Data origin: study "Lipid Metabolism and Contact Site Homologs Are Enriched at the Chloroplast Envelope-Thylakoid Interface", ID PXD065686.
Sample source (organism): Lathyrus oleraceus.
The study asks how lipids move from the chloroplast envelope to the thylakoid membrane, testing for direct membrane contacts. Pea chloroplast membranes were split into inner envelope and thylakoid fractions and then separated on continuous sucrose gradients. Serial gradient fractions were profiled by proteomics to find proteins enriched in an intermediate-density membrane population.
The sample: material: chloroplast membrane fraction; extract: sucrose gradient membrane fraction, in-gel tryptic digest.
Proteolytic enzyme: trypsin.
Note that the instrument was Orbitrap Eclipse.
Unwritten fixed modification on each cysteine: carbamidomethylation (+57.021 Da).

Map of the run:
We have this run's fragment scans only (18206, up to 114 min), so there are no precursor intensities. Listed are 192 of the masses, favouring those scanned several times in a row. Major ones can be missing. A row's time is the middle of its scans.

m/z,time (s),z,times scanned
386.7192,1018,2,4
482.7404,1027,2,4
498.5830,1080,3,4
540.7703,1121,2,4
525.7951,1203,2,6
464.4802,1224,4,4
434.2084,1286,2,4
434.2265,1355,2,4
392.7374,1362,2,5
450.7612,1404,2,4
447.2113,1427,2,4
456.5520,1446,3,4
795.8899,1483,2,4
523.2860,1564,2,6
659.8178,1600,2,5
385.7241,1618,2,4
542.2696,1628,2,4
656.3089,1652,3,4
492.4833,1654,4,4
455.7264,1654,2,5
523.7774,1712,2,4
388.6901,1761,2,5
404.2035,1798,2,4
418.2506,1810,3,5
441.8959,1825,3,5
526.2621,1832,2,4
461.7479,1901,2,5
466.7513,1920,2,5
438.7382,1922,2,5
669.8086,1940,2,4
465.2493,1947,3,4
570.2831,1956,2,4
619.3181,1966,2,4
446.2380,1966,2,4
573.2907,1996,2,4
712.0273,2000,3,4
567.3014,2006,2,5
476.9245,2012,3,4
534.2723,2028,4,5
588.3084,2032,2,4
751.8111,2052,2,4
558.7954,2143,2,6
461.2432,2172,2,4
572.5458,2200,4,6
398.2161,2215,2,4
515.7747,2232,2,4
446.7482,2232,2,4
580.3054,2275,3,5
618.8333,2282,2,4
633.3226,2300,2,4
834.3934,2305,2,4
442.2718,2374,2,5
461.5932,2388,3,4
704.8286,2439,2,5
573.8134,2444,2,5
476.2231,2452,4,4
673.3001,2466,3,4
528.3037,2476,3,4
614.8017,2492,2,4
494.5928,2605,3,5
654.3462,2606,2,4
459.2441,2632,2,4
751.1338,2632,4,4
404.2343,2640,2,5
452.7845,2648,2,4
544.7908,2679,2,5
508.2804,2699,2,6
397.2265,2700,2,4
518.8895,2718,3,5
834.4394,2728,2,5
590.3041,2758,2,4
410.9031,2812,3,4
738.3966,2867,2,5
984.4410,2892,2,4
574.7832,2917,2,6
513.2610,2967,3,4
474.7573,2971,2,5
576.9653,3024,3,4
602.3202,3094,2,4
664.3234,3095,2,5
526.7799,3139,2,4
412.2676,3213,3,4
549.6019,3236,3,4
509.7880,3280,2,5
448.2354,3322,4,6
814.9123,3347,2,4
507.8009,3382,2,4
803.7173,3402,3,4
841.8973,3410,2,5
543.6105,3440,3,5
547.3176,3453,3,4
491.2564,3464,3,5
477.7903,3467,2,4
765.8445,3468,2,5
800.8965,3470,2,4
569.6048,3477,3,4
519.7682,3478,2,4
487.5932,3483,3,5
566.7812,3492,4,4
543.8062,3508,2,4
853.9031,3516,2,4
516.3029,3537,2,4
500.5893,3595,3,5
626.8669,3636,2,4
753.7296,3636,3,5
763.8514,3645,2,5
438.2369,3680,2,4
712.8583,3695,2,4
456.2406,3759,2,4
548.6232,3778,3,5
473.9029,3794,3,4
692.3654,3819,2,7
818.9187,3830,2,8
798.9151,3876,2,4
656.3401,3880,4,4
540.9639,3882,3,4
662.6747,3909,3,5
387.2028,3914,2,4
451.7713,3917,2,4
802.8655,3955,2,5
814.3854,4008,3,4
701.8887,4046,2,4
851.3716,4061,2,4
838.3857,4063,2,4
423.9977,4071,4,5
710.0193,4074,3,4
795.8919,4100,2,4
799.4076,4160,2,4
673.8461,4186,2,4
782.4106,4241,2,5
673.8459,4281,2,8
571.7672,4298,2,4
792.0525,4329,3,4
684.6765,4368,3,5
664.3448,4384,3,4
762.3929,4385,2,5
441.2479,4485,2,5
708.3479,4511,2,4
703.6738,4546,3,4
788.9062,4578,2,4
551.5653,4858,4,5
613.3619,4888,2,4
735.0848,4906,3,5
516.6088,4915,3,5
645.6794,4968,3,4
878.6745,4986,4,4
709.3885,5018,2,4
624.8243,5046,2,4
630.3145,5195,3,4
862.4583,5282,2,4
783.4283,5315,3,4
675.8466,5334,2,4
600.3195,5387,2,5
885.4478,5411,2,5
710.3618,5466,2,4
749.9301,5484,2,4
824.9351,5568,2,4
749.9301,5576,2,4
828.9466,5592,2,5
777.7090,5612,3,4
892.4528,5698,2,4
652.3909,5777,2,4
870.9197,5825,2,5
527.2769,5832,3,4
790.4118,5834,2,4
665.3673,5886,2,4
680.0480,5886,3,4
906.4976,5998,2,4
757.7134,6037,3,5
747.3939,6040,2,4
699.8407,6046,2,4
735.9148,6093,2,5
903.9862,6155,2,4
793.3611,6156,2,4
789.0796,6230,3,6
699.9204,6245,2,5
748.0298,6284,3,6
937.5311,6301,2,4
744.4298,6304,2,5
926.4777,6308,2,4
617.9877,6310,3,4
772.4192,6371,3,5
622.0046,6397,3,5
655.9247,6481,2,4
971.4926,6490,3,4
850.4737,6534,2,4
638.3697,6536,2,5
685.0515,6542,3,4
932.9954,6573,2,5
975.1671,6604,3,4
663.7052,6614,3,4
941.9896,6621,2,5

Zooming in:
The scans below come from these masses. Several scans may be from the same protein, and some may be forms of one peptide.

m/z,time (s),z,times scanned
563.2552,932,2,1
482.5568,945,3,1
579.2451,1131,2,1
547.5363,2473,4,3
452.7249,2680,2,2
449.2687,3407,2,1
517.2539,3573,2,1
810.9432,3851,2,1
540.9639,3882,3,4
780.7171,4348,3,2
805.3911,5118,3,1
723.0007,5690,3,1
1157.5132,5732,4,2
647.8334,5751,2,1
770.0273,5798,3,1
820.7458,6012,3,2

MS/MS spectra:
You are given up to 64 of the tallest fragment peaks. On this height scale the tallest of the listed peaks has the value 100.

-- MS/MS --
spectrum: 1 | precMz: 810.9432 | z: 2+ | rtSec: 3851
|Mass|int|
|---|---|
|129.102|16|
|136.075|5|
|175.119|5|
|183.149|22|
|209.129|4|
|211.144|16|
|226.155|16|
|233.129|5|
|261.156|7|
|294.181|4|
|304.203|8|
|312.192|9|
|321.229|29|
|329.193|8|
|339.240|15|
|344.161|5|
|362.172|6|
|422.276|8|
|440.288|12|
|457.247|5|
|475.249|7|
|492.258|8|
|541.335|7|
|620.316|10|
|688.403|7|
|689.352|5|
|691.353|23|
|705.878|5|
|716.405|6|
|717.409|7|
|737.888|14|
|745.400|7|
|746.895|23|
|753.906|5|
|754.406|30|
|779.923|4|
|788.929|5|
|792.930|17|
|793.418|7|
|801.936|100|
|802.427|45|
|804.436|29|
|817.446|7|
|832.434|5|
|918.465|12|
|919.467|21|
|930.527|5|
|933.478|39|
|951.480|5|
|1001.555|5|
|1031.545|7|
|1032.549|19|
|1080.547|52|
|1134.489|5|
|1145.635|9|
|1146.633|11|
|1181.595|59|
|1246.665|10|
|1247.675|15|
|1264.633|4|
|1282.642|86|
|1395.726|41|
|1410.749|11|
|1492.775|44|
Sequences that fit:
1. KPLTTFELAQYGPR	0.99
Fragment ions:
* 136.075 = Imm-Y
* 175.119 = y1
* 183.149 = PL-CO internal
* 209.129 = b2-NH3
* 211.144 = PL internal
* 226.155 = b2
* 294.181 = PLT-H2O internal
* 312.192 = PLT internal
* 321.229 = b3-H2O
* 329.193 = y3
* 339.240 = b3
* 422.276 = b4-H2O
* 440.288 = b4
* 492.258 = y4
* 541.335 = b5
* 620.316 = y5
* 688.403 = b6
* 689.352 = PLTTFE internal
* 691.353 = y6
* 737.888 = y13-H2O^2
* 746.895 = y13^2
* 801.936 = parent-H2O^2
* 802.427 = parent-NH3^2
* 804.436 = y7
* 817.446 = b7
* 930.527 = b8
* 933.478 = y8
* 1080.547 = y9
* 1181.595 = y10
* 1264.633 = y11-H2O
* 1282.642 = y11
* 1395.726 = y12
* 1492.775 = y13

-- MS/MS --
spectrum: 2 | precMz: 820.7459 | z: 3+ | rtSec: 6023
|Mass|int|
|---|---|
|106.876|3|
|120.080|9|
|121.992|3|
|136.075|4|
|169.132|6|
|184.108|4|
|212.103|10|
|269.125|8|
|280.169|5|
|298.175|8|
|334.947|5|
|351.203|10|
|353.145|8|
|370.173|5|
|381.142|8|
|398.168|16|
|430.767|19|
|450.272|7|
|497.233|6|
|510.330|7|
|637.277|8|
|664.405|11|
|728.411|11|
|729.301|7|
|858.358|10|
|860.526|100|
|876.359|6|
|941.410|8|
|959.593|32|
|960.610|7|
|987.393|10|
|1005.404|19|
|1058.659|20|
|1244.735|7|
Sequences that fit:
1. LGM[Oxidation]M[Oxidation]TYFEPNGEVVPVTIVGFK	0.90
Fragment ions:
* 120.080 = Imm-F
* 136.075 = Imm-Y
* 184.108 = PN-CO internal
* 212.103 = PN internal
* 269.125 = PNG internal
* 298.175 = PVT internal
* 351.203 = y3
* 398.168 = EPNG internal
* 430.767 = y8^2
* 450.272 = y4
* 497.233 = PNGEV internal
* 510.330 = PVTIV internal
* 664.405 = y6
* 728.411 = y14^2
* 729.301 = b6
* 858.358 = b7-H2O
* 860.526 = y8
* 876.359 = b7
* 941.410 = b8-CH4SO
* 959.593 = y9
* 987.393 = b8-H2O
* 1005.404 = b8
* 1058.659 = y10
* 1244.735 = y12

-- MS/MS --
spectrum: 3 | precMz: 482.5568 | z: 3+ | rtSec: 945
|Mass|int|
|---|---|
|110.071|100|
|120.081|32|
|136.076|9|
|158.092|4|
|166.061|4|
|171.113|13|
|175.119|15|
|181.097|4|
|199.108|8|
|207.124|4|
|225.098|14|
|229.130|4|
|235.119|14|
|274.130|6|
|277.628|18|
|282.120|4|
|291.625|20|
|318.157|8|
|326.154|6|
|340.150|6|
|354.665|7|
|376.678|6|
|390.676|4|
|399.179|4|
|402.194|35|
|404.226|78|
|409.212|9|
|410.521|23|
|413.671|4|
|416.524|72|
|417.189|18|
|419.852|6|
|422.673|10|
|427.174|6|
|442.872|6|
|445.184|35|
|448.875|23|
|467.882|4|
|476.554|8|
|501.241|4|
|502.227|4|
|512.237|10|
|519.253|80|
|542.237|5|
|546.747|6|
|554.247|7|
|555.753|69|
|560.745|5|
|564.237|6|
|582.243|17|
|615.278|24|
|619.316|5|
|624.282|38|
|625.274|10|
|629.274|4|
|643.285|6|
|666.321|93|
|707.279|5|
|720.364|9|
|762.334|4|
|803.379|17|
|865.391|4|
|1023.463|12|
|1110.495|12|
Sequences that fit:
1. TPHSGYHFDGTAR	0.99
Fragment ions:
* 110.071 = Imm-H
* 120.081 = Imm-F
* 136.076 = Imm-Y
* 158.092 = y1-NH3
* 171.113 = a2
* 175.119 = y1
* 181.097 = b2-H2O
* 199.108 = b2
* 207.124 = PH-CO internal
* 225.098 = HS internal
* 229.130 = y2-NH3
* 235.119 = PH internal
* 282.120 = HSG internal
* 318.157 = b3-H2O
* 390.676 = b7^2
* 402.194 = y7^2
* 404.226 = y4
* 416.524 = y11^3
* 445.184 = HSGY internal
* 448.875 = y12^3
* 476.554 = parent-H2O^3
* 501.241 = y5-H2O
* 502.227 = y5-NH3
* 512.237 = y9^2
* 519.253 = y5
* 542.237 = PHSGY internal
* 546.747 = y10-H2O^2
* 555.753 = y10^2
* 615.278 = y11-H2O^2
* 624.282 = y11^2
* 625.274 = b6-H2O
* 643.285 = b6
* 666.321 = y6
* 762.334 = b7-H2O
* 803.379 = y7
* 1023.463 = y9
* 1110.495 = y10

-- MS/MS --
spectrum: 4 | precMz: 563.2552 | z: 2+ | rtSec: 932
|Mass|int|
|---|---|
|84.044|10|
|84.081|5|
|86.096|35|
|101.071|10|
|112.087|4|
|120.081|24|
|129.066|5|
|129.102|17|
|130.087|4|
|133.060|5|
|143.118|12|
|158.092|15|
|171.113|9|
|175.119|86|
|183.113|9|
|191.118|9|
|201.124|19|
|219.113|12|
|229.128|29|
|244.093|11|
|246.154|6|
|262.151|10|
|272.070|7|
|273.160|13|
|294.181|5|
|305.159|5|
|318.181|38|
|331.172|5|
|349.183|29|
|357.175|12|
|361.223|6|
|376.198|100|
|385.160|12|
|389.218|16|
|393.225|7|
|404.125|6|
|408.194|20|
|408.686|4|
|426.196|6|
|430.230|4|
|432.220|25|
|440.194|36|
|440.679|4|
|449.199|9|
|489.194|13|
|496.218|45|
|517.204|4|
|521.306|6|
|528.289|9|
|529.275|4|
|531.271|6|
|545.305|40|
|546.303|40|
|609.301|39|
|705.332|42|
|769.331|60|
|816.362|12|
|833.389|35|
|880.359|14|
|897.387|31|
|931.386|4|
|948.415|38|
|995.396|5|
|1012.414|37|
Sequences that fit:
1. IDQCIM[Oxidation]SSR	0.99
Fragment ions:
* 84.044 = Imm-Q-NH3
* 86.096 = Imm-L/I
* 101.071 = Imm-Q
* 112.087 = Imm-R-NH3
* 158.092 = y1-NH3
* 175.119 = y1
* 201.124 = a2
* 244.093 = DQ internal
* 262.151 = y2
* 305.159 = y5^2
* 331.172 = y3-H2O
* 349.183 = y3
* 357.175 = b3
* 404.125 = DQC internal
* 432.220 = y4-CH4SO
* 440.194 = y7-H2O^2
* 440.679 = y7-NH3^2
* 449.199 = y7^2
* 496.218 = y4
* 517.204 = b4
* 545.305 = y5-CH4SO
* 609.301 = y5
* 705.332 = y6-CH4SO
* 769.331 = y6
* 833.389 = y7-CH4SO
* 880.359 = y7-NH3
* 897.387 = y7
* 948.415 = y8-CH4SO
* 995.396 = y8-NH3
* 1012.414 = y8

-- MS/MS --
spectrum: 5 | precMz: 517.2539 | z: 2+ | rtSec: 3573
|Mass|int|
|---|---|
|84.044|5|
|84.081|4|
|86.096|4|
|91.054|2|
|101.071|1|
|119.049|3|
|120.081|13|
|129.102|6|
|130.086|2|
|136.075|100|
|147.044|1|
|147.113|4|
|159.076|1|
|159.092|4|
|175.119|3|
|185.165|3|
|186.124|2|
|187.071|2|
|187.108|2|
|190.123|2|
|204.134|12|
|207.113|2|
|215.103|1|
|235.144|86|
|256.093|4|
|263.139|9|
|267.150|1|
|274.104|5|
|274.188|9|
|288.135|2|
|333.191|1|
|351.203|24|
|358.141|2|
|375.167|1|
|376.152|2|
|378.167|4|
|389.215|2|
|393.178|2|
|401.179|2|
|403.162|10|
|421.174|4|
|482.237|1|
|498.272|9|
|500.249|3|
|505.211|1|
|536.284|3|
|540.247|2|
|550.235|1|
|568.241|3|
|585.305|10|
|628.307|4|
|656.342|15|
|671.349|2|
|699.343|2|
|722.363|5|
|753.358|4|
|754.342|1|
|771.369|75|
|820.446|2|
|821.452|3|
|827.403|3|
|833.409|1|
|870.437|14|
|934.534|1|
Sequences that fit:
1. YVDASFFGK	0.99
Fragment ions:
* 84.081 = Imm-K-NH3
* 120.081 = Imm-F
* 129.102 = y1-H2O
* 130.086 = y1-NH3
* 136.075 = Imm-Y
* 147.113 = y1
* 159.076 = AS internal
* 186.124 = y2-H2O
* 187.071 = DA internal
* 187.108 = y2-NH3
* 204.134 = y2
* 215.103 = VD internal
* 235.144 = a2
* 256.093 = DAS-H2O internal
* 263.139 = b2
* 274.104 = DAS internal
* 333.191 = y3-H2O
* 351.203 = y3
* 378.167 = b3
* 421.174 = DASF internal
* 498.272 = y4
* 585.305 = y5
* 656.342 = y6
* 753.358 = y7-H2O
* 754.342 = y7-NH3
* 771.369 = y7
* 870.437 = y8

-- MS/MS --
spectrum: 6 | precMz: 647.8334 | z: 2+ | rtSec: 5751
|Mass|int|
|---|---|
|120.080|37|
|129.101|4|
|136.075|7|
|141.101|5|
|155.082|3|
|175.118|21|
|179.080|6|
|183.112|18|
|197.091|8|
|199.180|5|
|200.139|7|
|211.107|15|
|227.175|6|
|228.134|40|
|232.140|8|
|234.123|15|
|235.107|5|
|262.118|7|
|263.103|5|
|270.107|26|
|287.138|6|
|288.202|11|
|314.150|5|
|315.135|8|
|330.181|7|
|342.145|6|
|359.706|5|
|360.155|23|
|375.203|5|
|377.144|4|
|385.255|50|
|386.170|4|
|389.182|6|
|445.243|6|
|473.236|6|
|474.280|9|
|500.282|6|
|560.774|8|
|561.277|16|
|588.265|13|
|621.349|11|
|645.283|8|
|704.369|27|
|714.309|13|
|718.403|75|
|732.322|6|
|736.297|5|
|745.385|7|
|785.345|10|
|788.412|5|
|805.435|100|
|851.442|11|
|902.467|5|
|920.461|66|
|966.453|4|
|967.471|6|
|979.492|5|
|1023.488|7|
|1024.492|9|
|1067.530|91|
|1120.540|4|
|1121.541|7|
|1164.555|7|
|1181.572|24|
Sequences that fit:
1. INFDSPFWLR	0.99
Fragment ions:
* 120.080 = Imm-F
* 175.118 = y1
* 200.139 = a2
* 211.107 = b2-NH3
* 228.134 = b2
* 234.123 = NF-CO internal
* 235.107 = FD-CO internal
* 262.118 = NF internal
* 263.103 = FD internal
* 288.202 = y2
* 359.706 = y5^2
* 375.203 = b3
* 377.144 = NFD internal
* 474.280 = y3
* 621.349 = y4
* 718.403 = y5
* 788.412 = y6-NH3
* 805.435 = y6
* 920.461 = y7
* 1067.530 = y8
* 1120.540 = b9
* 1164.555 = y9-NH3
* 1181.572 = y9

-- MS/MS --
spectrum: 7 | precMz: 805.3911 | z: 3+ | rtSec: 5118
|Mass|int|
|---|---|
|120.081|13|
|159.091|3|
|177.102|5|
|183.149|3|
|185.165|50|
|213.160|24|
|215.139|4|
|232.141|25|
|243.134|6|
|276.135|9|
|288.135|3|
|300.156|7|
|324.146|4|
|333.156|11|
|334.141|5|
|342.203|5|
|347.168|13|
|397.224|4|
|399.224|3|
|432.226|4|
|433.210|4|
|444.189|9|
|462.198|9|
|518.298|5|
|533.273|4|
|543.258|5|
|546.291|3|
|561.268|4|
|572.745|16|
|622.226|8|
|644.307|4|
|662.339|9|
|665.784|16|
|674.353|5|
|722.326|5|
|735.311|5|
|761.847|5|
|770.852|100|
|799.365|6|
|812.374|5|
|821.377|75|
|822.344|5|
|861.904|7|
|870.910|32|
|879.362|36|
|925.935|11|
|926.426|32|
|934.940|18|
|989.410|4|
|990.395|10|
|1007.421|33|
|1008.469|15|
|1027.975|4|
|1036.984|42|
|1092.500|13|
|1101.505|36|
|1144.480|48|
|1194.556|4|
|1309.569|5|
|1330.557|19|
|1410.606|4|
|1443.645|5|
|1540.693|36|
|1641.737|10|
Sequences that fit:
1. VLEGFQVTPLWHQGSICDDGR	0.99
Fragment ions:
* 120.081 = Imm-F
* 159.091 = Imm-W
* 185.165 = a2
* 213.160 = b2
* 215.139 = LE-CO internal
* 232.141 = y2
* 243.134 = LE internal
* 276.135 = FQ internal
* 300.156 = LEG internal
* 324.146 = WH internal
* 333.156 = GFQ internal
* 334.141 = EGF internal
* 342.203 = b3
* 347.168 = y3
* 397.224 = PLW internal
* 399.224 = b4
* 432.226 = GFQV internal
* 444.189 = y4-H2O
* 462.198 = y4
* 518.298 = a5
* 546.291 = b5
* 572.745 = y10^2
* 622.226 = y5
* 662.339 = PLWHQ internal
* 665.784 = y11^2
* 674.353 = b6
* 722.326 = y12^2
* 735.311 = y6
* 761.847 = y13-H2O^2
* 770.852 = y13^2
* 812.374 = y14-H2O^2
* 821.377 = y14^2
* 822.344 = y7
* 861.904 = y15-H2O^2
* 870.910 = y15^2
* 879.362 = y8
* 925.935 = y16-H2O^2
* 926.426 = y16-NH3^2
* 934.940 = y16^2
* 989.410 = y9-H2O
* 990.395 = y9-NH3
* 1007.421 = y9
* 1008.469 = y17^2
* 1027.975 = y18-H2O^2
* 1036.984 = y18^2
* 1092.500 = y19-H2O^2
* 1101.505 = y19^2
* 1144.480 = y10
* 1330.557 = y11
* 1443.645 = y12
* 1540.693 = y13
* 1641.737 = y14

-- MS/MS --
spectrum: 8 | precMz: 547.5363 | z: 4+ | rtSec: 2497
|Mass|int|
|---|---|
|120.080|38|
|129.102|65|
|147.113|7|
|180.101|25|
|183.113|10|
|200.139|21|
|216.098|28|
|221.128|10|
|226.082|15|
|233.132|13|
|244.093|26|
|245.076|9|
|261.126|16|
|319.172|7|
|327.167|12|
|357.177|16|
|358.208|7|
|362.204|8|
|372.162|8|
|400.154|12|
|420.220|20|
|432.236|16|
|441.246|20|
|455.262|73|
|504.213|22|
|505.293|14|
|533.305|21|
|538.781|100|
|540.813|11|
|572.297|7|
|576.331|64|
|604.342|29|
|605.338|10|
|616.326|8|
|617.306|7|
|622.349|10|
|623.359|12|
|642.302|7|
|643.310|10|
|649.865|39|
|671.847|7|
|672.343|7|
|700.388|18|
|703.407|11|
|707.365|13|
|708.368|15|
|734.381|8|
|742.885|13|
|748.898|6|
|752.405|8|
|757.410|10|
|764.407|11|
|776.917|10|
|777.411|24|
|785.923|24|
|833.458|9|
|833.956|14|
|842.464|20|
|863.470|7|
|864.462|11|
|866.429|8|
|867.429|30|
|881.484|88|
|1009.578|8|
Sequences that fit:
1. NELM[Oxidation]LGNTFAAKPNSKPPNK	0.99
Fragment ions:
* 120.080 = Imm-F
* 129.102 = y1-H2O
* 147.113 = y1
* 200.139 = AK internal
* 216.098 = a2
* 226.082 = b2-H2O
* 233.132 = LM[Oxidation]-CO internal
* 244.093 = b2
* 261.126 = LM[Oxidation] internal
* 357.177 = b3
* 358.208 = y3
* 432.236 = y8-H2O^2
* 441.246 = y8^2
* 455.262 = y4
* 504.213 = b4
* 505.293 = y9^2
* 540.813 = y10^2
* 576.331 = y11^2
* 649.865 = y12^2
* 700.388 = y13^2
* 748.898 = y14-NH3^2
* 757.410 = y14^2
* 776.917 = y15-H2O^2
* 777.411 = y15-NH3^2
* 785.923 = y15^2
* 833.458 = y16-H2O^2
* 833.956 = y16-NH3^2
* 842.464 = y16^2
* 863.470 = y8-H2O
* 864.462 = y8-NH3
* 881.484 = y8
* 1009.578 = y9

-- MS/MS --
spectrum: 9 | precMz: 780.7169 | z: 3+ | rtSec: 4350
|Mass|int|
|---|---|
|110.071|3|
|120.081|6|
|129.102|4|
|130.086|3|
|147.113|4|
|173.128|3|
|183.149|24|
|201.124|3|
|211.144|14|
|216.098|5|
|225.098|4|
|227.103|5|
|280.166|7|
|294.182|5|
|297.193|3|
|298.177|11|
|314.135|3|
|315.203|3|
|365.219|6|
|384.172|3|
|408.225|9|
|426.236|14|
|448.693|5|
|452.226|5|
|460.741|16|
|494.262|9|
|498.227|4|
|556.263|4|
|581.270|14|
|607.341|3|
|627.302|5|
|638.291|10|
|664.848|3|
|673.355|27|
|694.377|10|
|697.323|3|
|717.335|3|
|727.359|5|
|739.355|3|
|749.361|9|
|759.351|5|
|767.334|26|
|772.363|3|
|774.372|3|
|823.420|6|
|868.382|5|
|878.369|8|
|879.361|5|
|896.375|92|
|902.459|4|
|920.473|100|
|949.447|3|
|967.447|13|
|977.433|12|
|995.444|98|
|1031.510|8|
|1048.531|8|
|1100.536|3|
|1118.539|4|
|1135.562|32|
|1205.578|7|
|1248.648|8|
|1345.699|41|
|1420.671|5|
Sequences that fit:
1. HSLNEGEEVPLSQPESIEAFK	0.99
Fragment ions:
* 110.071 = Imm-H
* 120.081 = Imm-F
* 129.102 = y1-H2O
* 130.086 = y1-NH3
* 147.113 = y1
* 173.128 = SL-CO internal
* 183.149 = PL-CO internal
* 201.124 = SL internal
* 211.144 = PL internal
* 216.098 = SQ internal
* 225.098 = b2
* 227.103 = PE internal
* 280.166 = PLS-H2O internal
* 294.182 = y2
* 298.177 = PLS internal
* 314.135 = PES internal
* 365.219 = y3
* 384.172 = b7^2
* 426.236 = PLSQ internal
* 448.693 = b8^2
* 452.226 = b4
* 460.741 = y8^2
* 494.262 = y4
* 498.227 = b9^2
* 556.263 = PESIE internal
* 581.270 = b5
* 607.341 = y5
* 627.302 = PESIEA internal
* 638.291 = b6
* 673.355 = y12^2
* 694.377 = y6
* 767.334 = b7
* 823.420 = y7
* 868.382 = a8
* 878.369 = b8-H2O
* 896.375 = b8
* 902.459 = y8-H2O
* 920.473 = y8
* 967.447 = a9
* 977.433 = b9-H2O
* 995.444 = b9
* 1031.510 = y9-NH3
* 1048.531 = y9
* 1118.539 = y10-NH3
* 1135.562 = y10
* 1205.578 = b11
* 1248.648 = y11
* 1345.699 = y12
* 1420.671 = b13

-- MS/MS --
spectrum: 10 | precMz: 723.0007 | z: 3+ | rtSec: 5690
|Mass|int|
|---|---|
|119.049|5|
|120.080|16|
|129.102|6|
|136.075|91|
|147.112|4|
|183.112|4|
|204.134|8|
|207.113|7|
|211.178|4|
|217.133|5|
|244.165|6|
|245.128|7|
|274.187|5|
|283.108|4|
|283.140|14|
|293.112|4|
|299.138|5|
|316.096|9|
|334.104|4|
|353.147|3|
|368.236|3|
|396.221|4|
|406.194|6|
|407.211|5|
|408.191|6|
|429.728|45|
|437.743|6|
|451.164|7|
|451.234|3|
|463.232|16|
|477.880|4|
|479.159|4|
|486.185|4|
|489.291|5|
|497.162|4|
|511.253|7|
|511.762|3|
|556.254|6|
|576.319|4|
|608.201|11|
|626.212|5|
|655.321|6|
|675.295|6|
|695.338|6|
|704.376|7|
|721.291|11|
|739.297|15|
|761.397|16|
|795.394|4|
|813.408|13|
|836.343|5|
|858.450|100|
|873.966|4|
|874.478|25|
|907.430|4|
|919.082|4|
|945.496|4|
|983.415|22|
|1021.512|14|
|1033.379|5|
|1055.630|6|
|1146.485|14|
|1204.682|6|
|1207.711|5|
Sequences that fit:
1. EGM[Oxidation]YELPFYYPGQICVGK	0.99
Fragment ions:
* 120.080 = Imm-F
* 129.102 = y1-H2O
* 136.075 = Imm-Y
* 147.112 = y1
* 204.134 = y2
* 217.133 = PF-CO internal
* 245.128 = PF internal
* 283.140 = PGQ internal
* 293.112 = YE internal
* 316.096 = b3-H2O
* 334.104 = b3
* 396.221 = PGQI internal
* 406.194 = YEL internal
* 408.191 = PFY internal
* 429.728 = y8^2
* 463.232 = y4
* 479.159 = b4-H2O
* 497.162 = b4
* 511.253 = y9^2
* 556.254 = PGQIC internal
* 576.319 = y5
* 608.201 = b5-H2O
* 626.212 = b5
* 655.321 = PGQICV internal
* 675.295 = b6-CH4SO
* 704.376 = y6
* 721.291 = b6-H2O
* 739.297 = b6
* 761.397 = y7
* 836.343 = b7
* 858.450 = y8
* 983.415 = b8
* 1021.512 = y9
* 1146.485 = b9

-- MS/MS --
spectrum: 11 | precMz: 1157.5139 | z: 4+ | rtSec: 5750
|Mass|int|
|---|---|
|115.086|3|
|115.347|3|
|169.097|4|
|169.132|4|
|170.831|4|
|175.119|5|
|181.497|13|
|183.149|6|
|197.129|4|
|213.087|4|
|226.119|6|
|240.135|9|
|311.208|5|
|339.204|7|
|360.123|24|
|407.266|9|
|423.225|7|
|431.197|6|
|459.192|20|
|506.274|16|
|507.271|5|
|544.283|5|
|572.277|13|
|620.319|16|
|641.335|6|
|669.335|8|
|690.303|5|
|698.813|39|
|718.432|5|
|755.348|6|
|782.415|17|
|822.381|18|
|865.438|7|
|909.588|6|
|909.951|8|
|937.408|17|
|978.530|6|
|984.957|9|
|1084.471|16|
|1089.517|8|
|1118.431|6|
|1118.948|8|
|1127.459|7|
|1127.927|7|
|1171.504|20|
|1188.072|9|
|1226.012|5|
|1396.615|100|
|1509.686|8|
Sequences that fit: unknown

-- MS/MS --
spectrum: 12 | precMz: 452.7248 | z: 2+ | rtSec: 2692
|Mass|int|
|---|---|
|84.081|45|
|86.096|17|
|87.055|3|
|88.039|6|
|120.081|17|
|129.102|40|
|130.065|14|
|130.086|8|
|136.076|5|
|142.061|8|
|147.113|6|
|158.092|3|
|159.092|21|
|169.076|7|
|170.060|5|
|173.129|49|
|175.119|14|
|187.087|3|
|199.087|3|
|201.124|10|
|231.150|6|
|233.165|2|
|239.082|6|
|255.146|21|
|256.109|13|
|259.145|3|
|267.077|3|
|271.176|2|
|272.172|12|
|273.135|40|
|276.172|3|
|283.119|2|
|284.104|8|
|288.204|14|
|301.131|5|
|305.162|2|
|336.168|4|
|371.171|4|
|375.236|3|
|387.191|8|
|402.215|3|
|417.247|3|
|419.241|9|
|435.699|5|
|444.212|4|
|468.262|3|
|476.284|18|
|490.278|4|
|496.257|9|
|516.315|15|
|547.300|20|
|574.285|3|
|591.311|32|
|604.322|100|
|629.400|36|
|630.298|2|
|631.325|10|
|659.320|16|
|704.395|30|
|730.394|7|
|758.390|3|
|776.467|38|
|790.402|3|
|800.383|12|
Sequences that fit:
1. NWGGAFPR	0.99
Fragment ions:
* 87.055 = a1
* 120.081 = Imm-F
* 158.092 = y1-NH3
* 159.092 = Imm-W
* 175.119 = y1
* 255.146 = y2-NH3
* 272.172 = y2
* 273.135 = a2
* 283.119 = b2-H2O
* 284.104 = b2-NH3
* 301.131 = b2
* 387.191 = y7-NH3^2
* 402.215 = y3-NH3
* 419.241 = y3
* 444.212 = parent-NH3^2
* 490.278 = y4
* 547.300 = y5
* 604.322 = y6
* 790.402 = y7
Probably co-isolated: KFIVELR, 2+, precursor 452.78. Ions: b2 276.172, y2 288.204, y3 417.247, y4 516.315, y5 629.400, y6 776.467

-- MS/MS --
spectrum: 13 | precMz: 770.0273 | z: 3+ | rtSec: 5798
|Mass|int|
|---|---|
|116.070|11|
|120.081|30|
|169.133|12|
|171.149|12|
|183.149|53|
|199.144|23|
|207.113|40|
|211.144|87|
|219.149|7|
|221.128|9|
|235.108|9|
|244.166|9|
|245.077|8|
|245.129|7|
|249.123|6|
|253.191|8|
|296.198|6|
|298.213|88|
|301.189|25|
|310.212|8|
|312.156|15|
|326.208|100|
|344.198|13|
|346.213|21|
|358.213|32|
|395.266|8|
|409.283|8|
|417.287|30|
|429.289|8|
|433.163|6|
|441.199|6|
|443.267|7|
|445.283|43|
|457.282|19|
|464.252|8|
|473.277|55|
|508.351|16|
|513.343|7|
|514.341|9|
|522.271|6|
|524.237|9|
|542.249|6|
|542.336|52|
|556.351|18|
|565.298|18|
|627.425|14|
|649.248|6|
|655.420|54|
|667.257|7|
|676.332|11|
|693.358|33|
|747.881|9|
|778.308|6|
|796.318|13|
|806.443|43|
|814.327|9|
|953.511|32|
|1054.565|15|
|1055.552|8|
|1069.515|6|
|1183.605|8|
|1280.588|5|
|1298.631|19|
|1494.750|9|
Sequences that fit:
1. SFTSDEFPVDETFIQTYGPK	0.99
Fragment ions:
* 120.081 = Imm-F
* 207.113 = a2
* 235.108 = b2
* 244.166 = y2
* 301.189 = y3
* 312.156 = PVD internal
* 344.198 = FPV internal
* 441.199 = PVDE internal
* 464.252 = y4
* 542.249 = PVDET internal
* 565.298 = y5
* 649.248 = b6-H2O
* 667.257 = b6
* 676.332 = y6-NH3
* 693.358 = y6
* 747.881 = y13^2
* 796.318 = b7-H2O
* 806.443 = y7
* 814.327 = b7
* 953.511 = y8
* 1054.565 = y9
* 1183.605 = y10
* 1298.631 = y11
* 1494.750 = y13

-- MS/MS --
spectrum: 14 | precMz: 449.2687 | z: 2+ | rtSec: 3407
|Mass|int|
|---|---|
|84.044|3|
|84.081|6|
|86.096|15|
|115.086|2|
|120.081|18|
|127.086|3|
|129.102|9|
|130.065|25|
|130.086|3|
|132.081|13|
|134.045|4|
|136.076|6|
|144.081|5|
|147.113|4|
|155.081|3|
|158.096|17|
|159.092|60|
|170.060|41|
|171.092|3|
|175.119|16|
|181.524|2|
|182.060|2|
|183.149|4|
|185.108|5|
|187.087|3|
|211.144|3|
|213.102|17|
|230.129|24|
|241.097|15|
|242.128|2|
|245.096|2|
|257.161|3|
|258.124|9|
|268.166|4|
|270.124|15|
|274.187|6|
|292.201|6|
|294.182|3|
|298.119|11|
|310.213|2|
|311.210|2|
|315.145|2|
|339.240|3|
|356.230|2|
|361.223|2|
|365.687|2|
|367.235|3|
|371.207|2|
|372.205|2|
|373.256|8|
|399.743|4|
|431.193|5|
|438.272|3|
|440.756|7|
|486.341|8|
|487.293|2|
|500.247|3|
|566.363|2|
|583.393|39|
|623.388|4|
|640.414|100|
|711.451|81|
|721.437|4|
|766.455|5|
Sequences that fit:
1. WAGPLVVR	0.99
Fragment ions:
* 86.096 = Imm-L/I
* 127.086 = GP-CO internal
* 155.081 = GP internal
* 159.092 = Imm-W
* 175.119 = y1
* 183.149 = PL-CO internal
* 211.144 = PL internal
* 230.129 = a2
* 257.161 = y2-NH3
* 258.124 = b2
* 268.166 = GPL internal
* 274.187 = y2
* 292.201 = y5^2
* 310.213 = PLV internal
* 315.145 = b3
* 356.230 = y7^2
* 367.235 = GPLV internal
* 373.256 = y3
* 440.756 = parent-NH3^2
* 486.341 = y4
* 566.363 = y5-NH3
* 583.393 = y5
* 623.388 = y6-NH3
* 640.414 = y6
* 711.451 = y7

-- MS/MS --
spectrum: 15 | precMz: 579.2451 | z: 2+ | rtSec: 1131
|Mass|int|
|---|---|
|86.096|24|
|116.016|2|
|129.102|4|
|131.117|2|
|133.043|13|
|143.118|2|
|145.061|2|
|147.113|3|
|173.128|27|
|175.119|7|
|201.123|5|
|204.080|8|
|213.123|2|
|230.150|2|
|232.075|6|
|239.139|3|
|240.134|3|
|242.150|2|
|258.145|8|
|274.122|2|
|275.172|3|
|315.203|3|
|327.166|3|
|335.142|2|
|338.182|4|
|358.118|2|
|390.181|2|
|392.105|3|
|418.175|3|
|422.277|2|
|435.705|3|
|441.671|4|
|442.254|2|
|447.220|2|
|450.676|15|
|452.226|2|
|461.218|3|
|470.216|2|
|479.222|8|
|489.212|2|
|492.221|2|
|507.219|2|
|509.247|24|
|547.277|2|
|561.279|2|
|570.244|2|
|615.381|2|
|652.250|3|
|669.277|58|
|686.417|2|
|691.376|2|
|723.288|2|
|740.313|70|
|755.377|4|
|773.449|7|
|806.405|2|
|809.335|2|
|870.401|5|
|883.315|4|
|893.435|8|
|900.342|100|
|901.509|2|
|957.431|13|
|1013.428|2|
Sequences that fit:
1. SGICACGNYR	0.99
Fragment ions:
* 86.096 = Imm-L/I
* 133.043 = Imm-C(cam)
* 145.061 = b2
* 175.119 = y1
* 204.080 = CA-CO internal
* 230.150 = a3
* 232.075 = CA internal
* 240.134 = b3-H2O
* 258.145 = b3
* 274.122 = IC internal
* 335.142 = y5^2
* 338.182 = y2
* 390.181 = a4
* 392.105 = CAC internal
* 418.175 = b4
* 450.676 = y7^2
* 452.226 = y3
* 461.218 = a5
* 489.212 = b5
* 492.221 = y4-NH3
* 507.219 = y8^2
* 509.247 = y4
* 570.244 = parent-H2O^2
* 652.250 = y5-NH3
* 669.277 = y5
* 723.288 = y6-NH3
* 740.313 = y6
* 883.315 = y7-NH3
* 900.342 = y7
* 1013.428 = y8

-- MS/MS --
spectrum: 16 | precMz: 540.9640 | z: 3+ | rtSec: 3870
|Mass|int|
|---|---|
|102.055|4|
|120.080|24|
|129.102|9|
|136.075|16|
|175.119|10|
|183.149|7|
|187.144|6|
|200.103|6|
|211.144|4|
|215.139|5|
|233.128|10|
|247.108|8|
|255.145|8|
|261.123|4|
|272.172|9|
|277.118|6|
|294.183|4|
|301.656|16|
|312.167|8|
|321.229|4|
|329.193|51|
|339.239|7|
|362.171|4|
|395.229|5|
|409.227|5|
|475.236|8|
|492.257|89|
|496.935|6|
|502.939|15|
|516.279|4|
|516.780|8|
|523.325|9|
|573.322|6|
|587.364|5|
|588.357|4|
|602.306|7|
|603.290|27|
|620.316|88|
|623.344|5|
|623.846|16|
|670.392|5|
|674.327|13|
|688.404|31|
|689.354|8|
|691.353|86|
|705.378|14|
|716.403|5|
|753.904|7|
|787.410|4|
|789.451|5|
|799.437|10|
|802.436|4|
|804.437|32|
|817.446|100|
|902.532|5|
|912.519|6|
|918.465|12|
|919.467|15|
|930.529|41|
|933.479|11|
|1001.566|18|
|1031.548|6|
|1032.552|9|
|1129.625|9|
The same neutral mass as scan 1, in a different charge state and at about the same time. Recurring here: that scan's b8, y1, y3, y4, y5, y6, y7 and y8.
Sequences that fit:
1. KPLTTFELAQYGPR	0.99
Fragment ions:
* 102.055 = Imm-E
* 120.080 = Imm-F
* 136.075 = Imm-Y
* 175.119 = y1
* 187.144 = LT-CO internal
* 200.103 = AQ internal
* 215.139 = LT internal
* 255.145 = y2-NH3
* 272.172 = y2
* 277.118 = FE internal
* 312.167 = y3-NH3
* 321.229 = b3-H2O
* 329.193 = y3
* 339.239 = b3
* 409.227 = b7^2
* 492.257 = y4
* 523.325 = b5-H2O
* 603.290 = y5-NH3
* 620.316 = y5
* 670.392 = b6-H2O
* 674.327 = y6-NH3
* 688.404 = b6
* 689.354 = PLTTFE internal
* 691.353 = y6
* 787.410 = y7-NH3
* 789.451 = a7
* 799.437 = b7-H2O
* 804.437 = y7
* 817.446 = b7
* 902.532 = a8
* 912.519 = b8-H2O
* 930.529 = b8
* 933.479 = y8
* 1001.566 = b9
* 1129.625 = b10
Probably co-isolated: LPYTLLSDEGNKIR, 3+, precursor 540.30. Ions: b2 211.144, y5 587.364, y6 716.403, y8 918.465, y9 1031.548

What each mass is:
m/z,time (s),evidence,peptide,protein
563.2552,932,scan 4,IDQCIM[Oxidation]SSR,rpoC1
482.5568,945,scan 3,TPHSGYHFDGTAR,Tocopherol cyclase (A0A9D5ACW0)
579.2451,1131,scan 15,SGICACGNYR,rpoC1
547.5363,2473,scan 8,NELM[Oxidation]LGNTFAAKPNSKPPNK,Tocopherol cyclase (A0A9D5ACW0)
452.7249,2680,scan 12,NWGGAFPR,Tocopherol cyclase (A0A9D5ACW0)
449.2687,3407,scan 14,WAGPLVVR,Protein PLASTID TRANSCRIPTIONALLY ACTIVE 10 (A0A9D5AHM6)
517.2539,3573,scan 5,YVDASFFGK,Protein PLASTID TRANSCRIPTIONALLY ACTIVE 10 (A0A9D5AHM6)
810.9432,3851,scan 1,KPLTTFELAQYGPR,Tocopherol cyclase (A0A9D5ACW0)
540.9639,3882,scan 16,KPLTTFELAQYGPR,Tocopherol cyclase (A0A9D5ACW0)
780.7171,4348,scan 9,HSLNEGEEVPLSQPESIEAFK,Protein PLASTID TRANSCRIPTIONALLY ACTIVE 10 (A0A9D5AHM6)
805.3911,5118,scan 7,VLEGFQVTPLWHQGSICDDGR,Tocopherol cyclase (A0A9D5ACW0)
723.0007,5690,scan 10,EGM[Oxidation]YELPFYYPGQICVGK,Protein PLASTID TRANSCRIPTIONALLY ACTIVE 10 (A0A9D5AHM6)
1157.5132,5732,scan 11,not assigned,-
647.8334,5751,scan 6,INFDSPFWLR,rpoC1
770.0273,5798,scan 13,SFTSDEFPVDETFIQTYGPK,Protein PLASTID TRANSCRIPTIONALLY ACTIVE 10 (A0A9D5AHM6)
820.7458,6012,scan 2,LGM[Oxidation]M[Oxidation]TYFEPNGEVVPVTIVGFK,Large ribosomal subunit protein uL3c (A0A9D4WIS6)

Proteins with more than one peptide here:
- Scans 1, 3, 7, 8, 12 and 16: 5 peptides of Tocopherol cyclase (KIW84_050747, A0A9D5ACW0). These scans cover residues 81-93, 125-138, 169-188, 199-219 and 297-304 of its 491 residues.
- Scans 4, 6 and 15: 3 peptides of DNA-directed RNA polymerase subunit beta' (rpoC1, A0A0F6NFZ7). These scans cover residues 66-75, 604-613 and 616-624 of its 688 residues.
- Scans 5, 9, 10, 13 and 14: 5 peptides of Protein PLASTID TRANSCRIPTIONALLY ACTIVE 10 (KIW84_054056, A0A9D5AHM6). These scans cover residues 70-89, 123-143, 183-190, 286-303 and 569-577 of its 697 residues.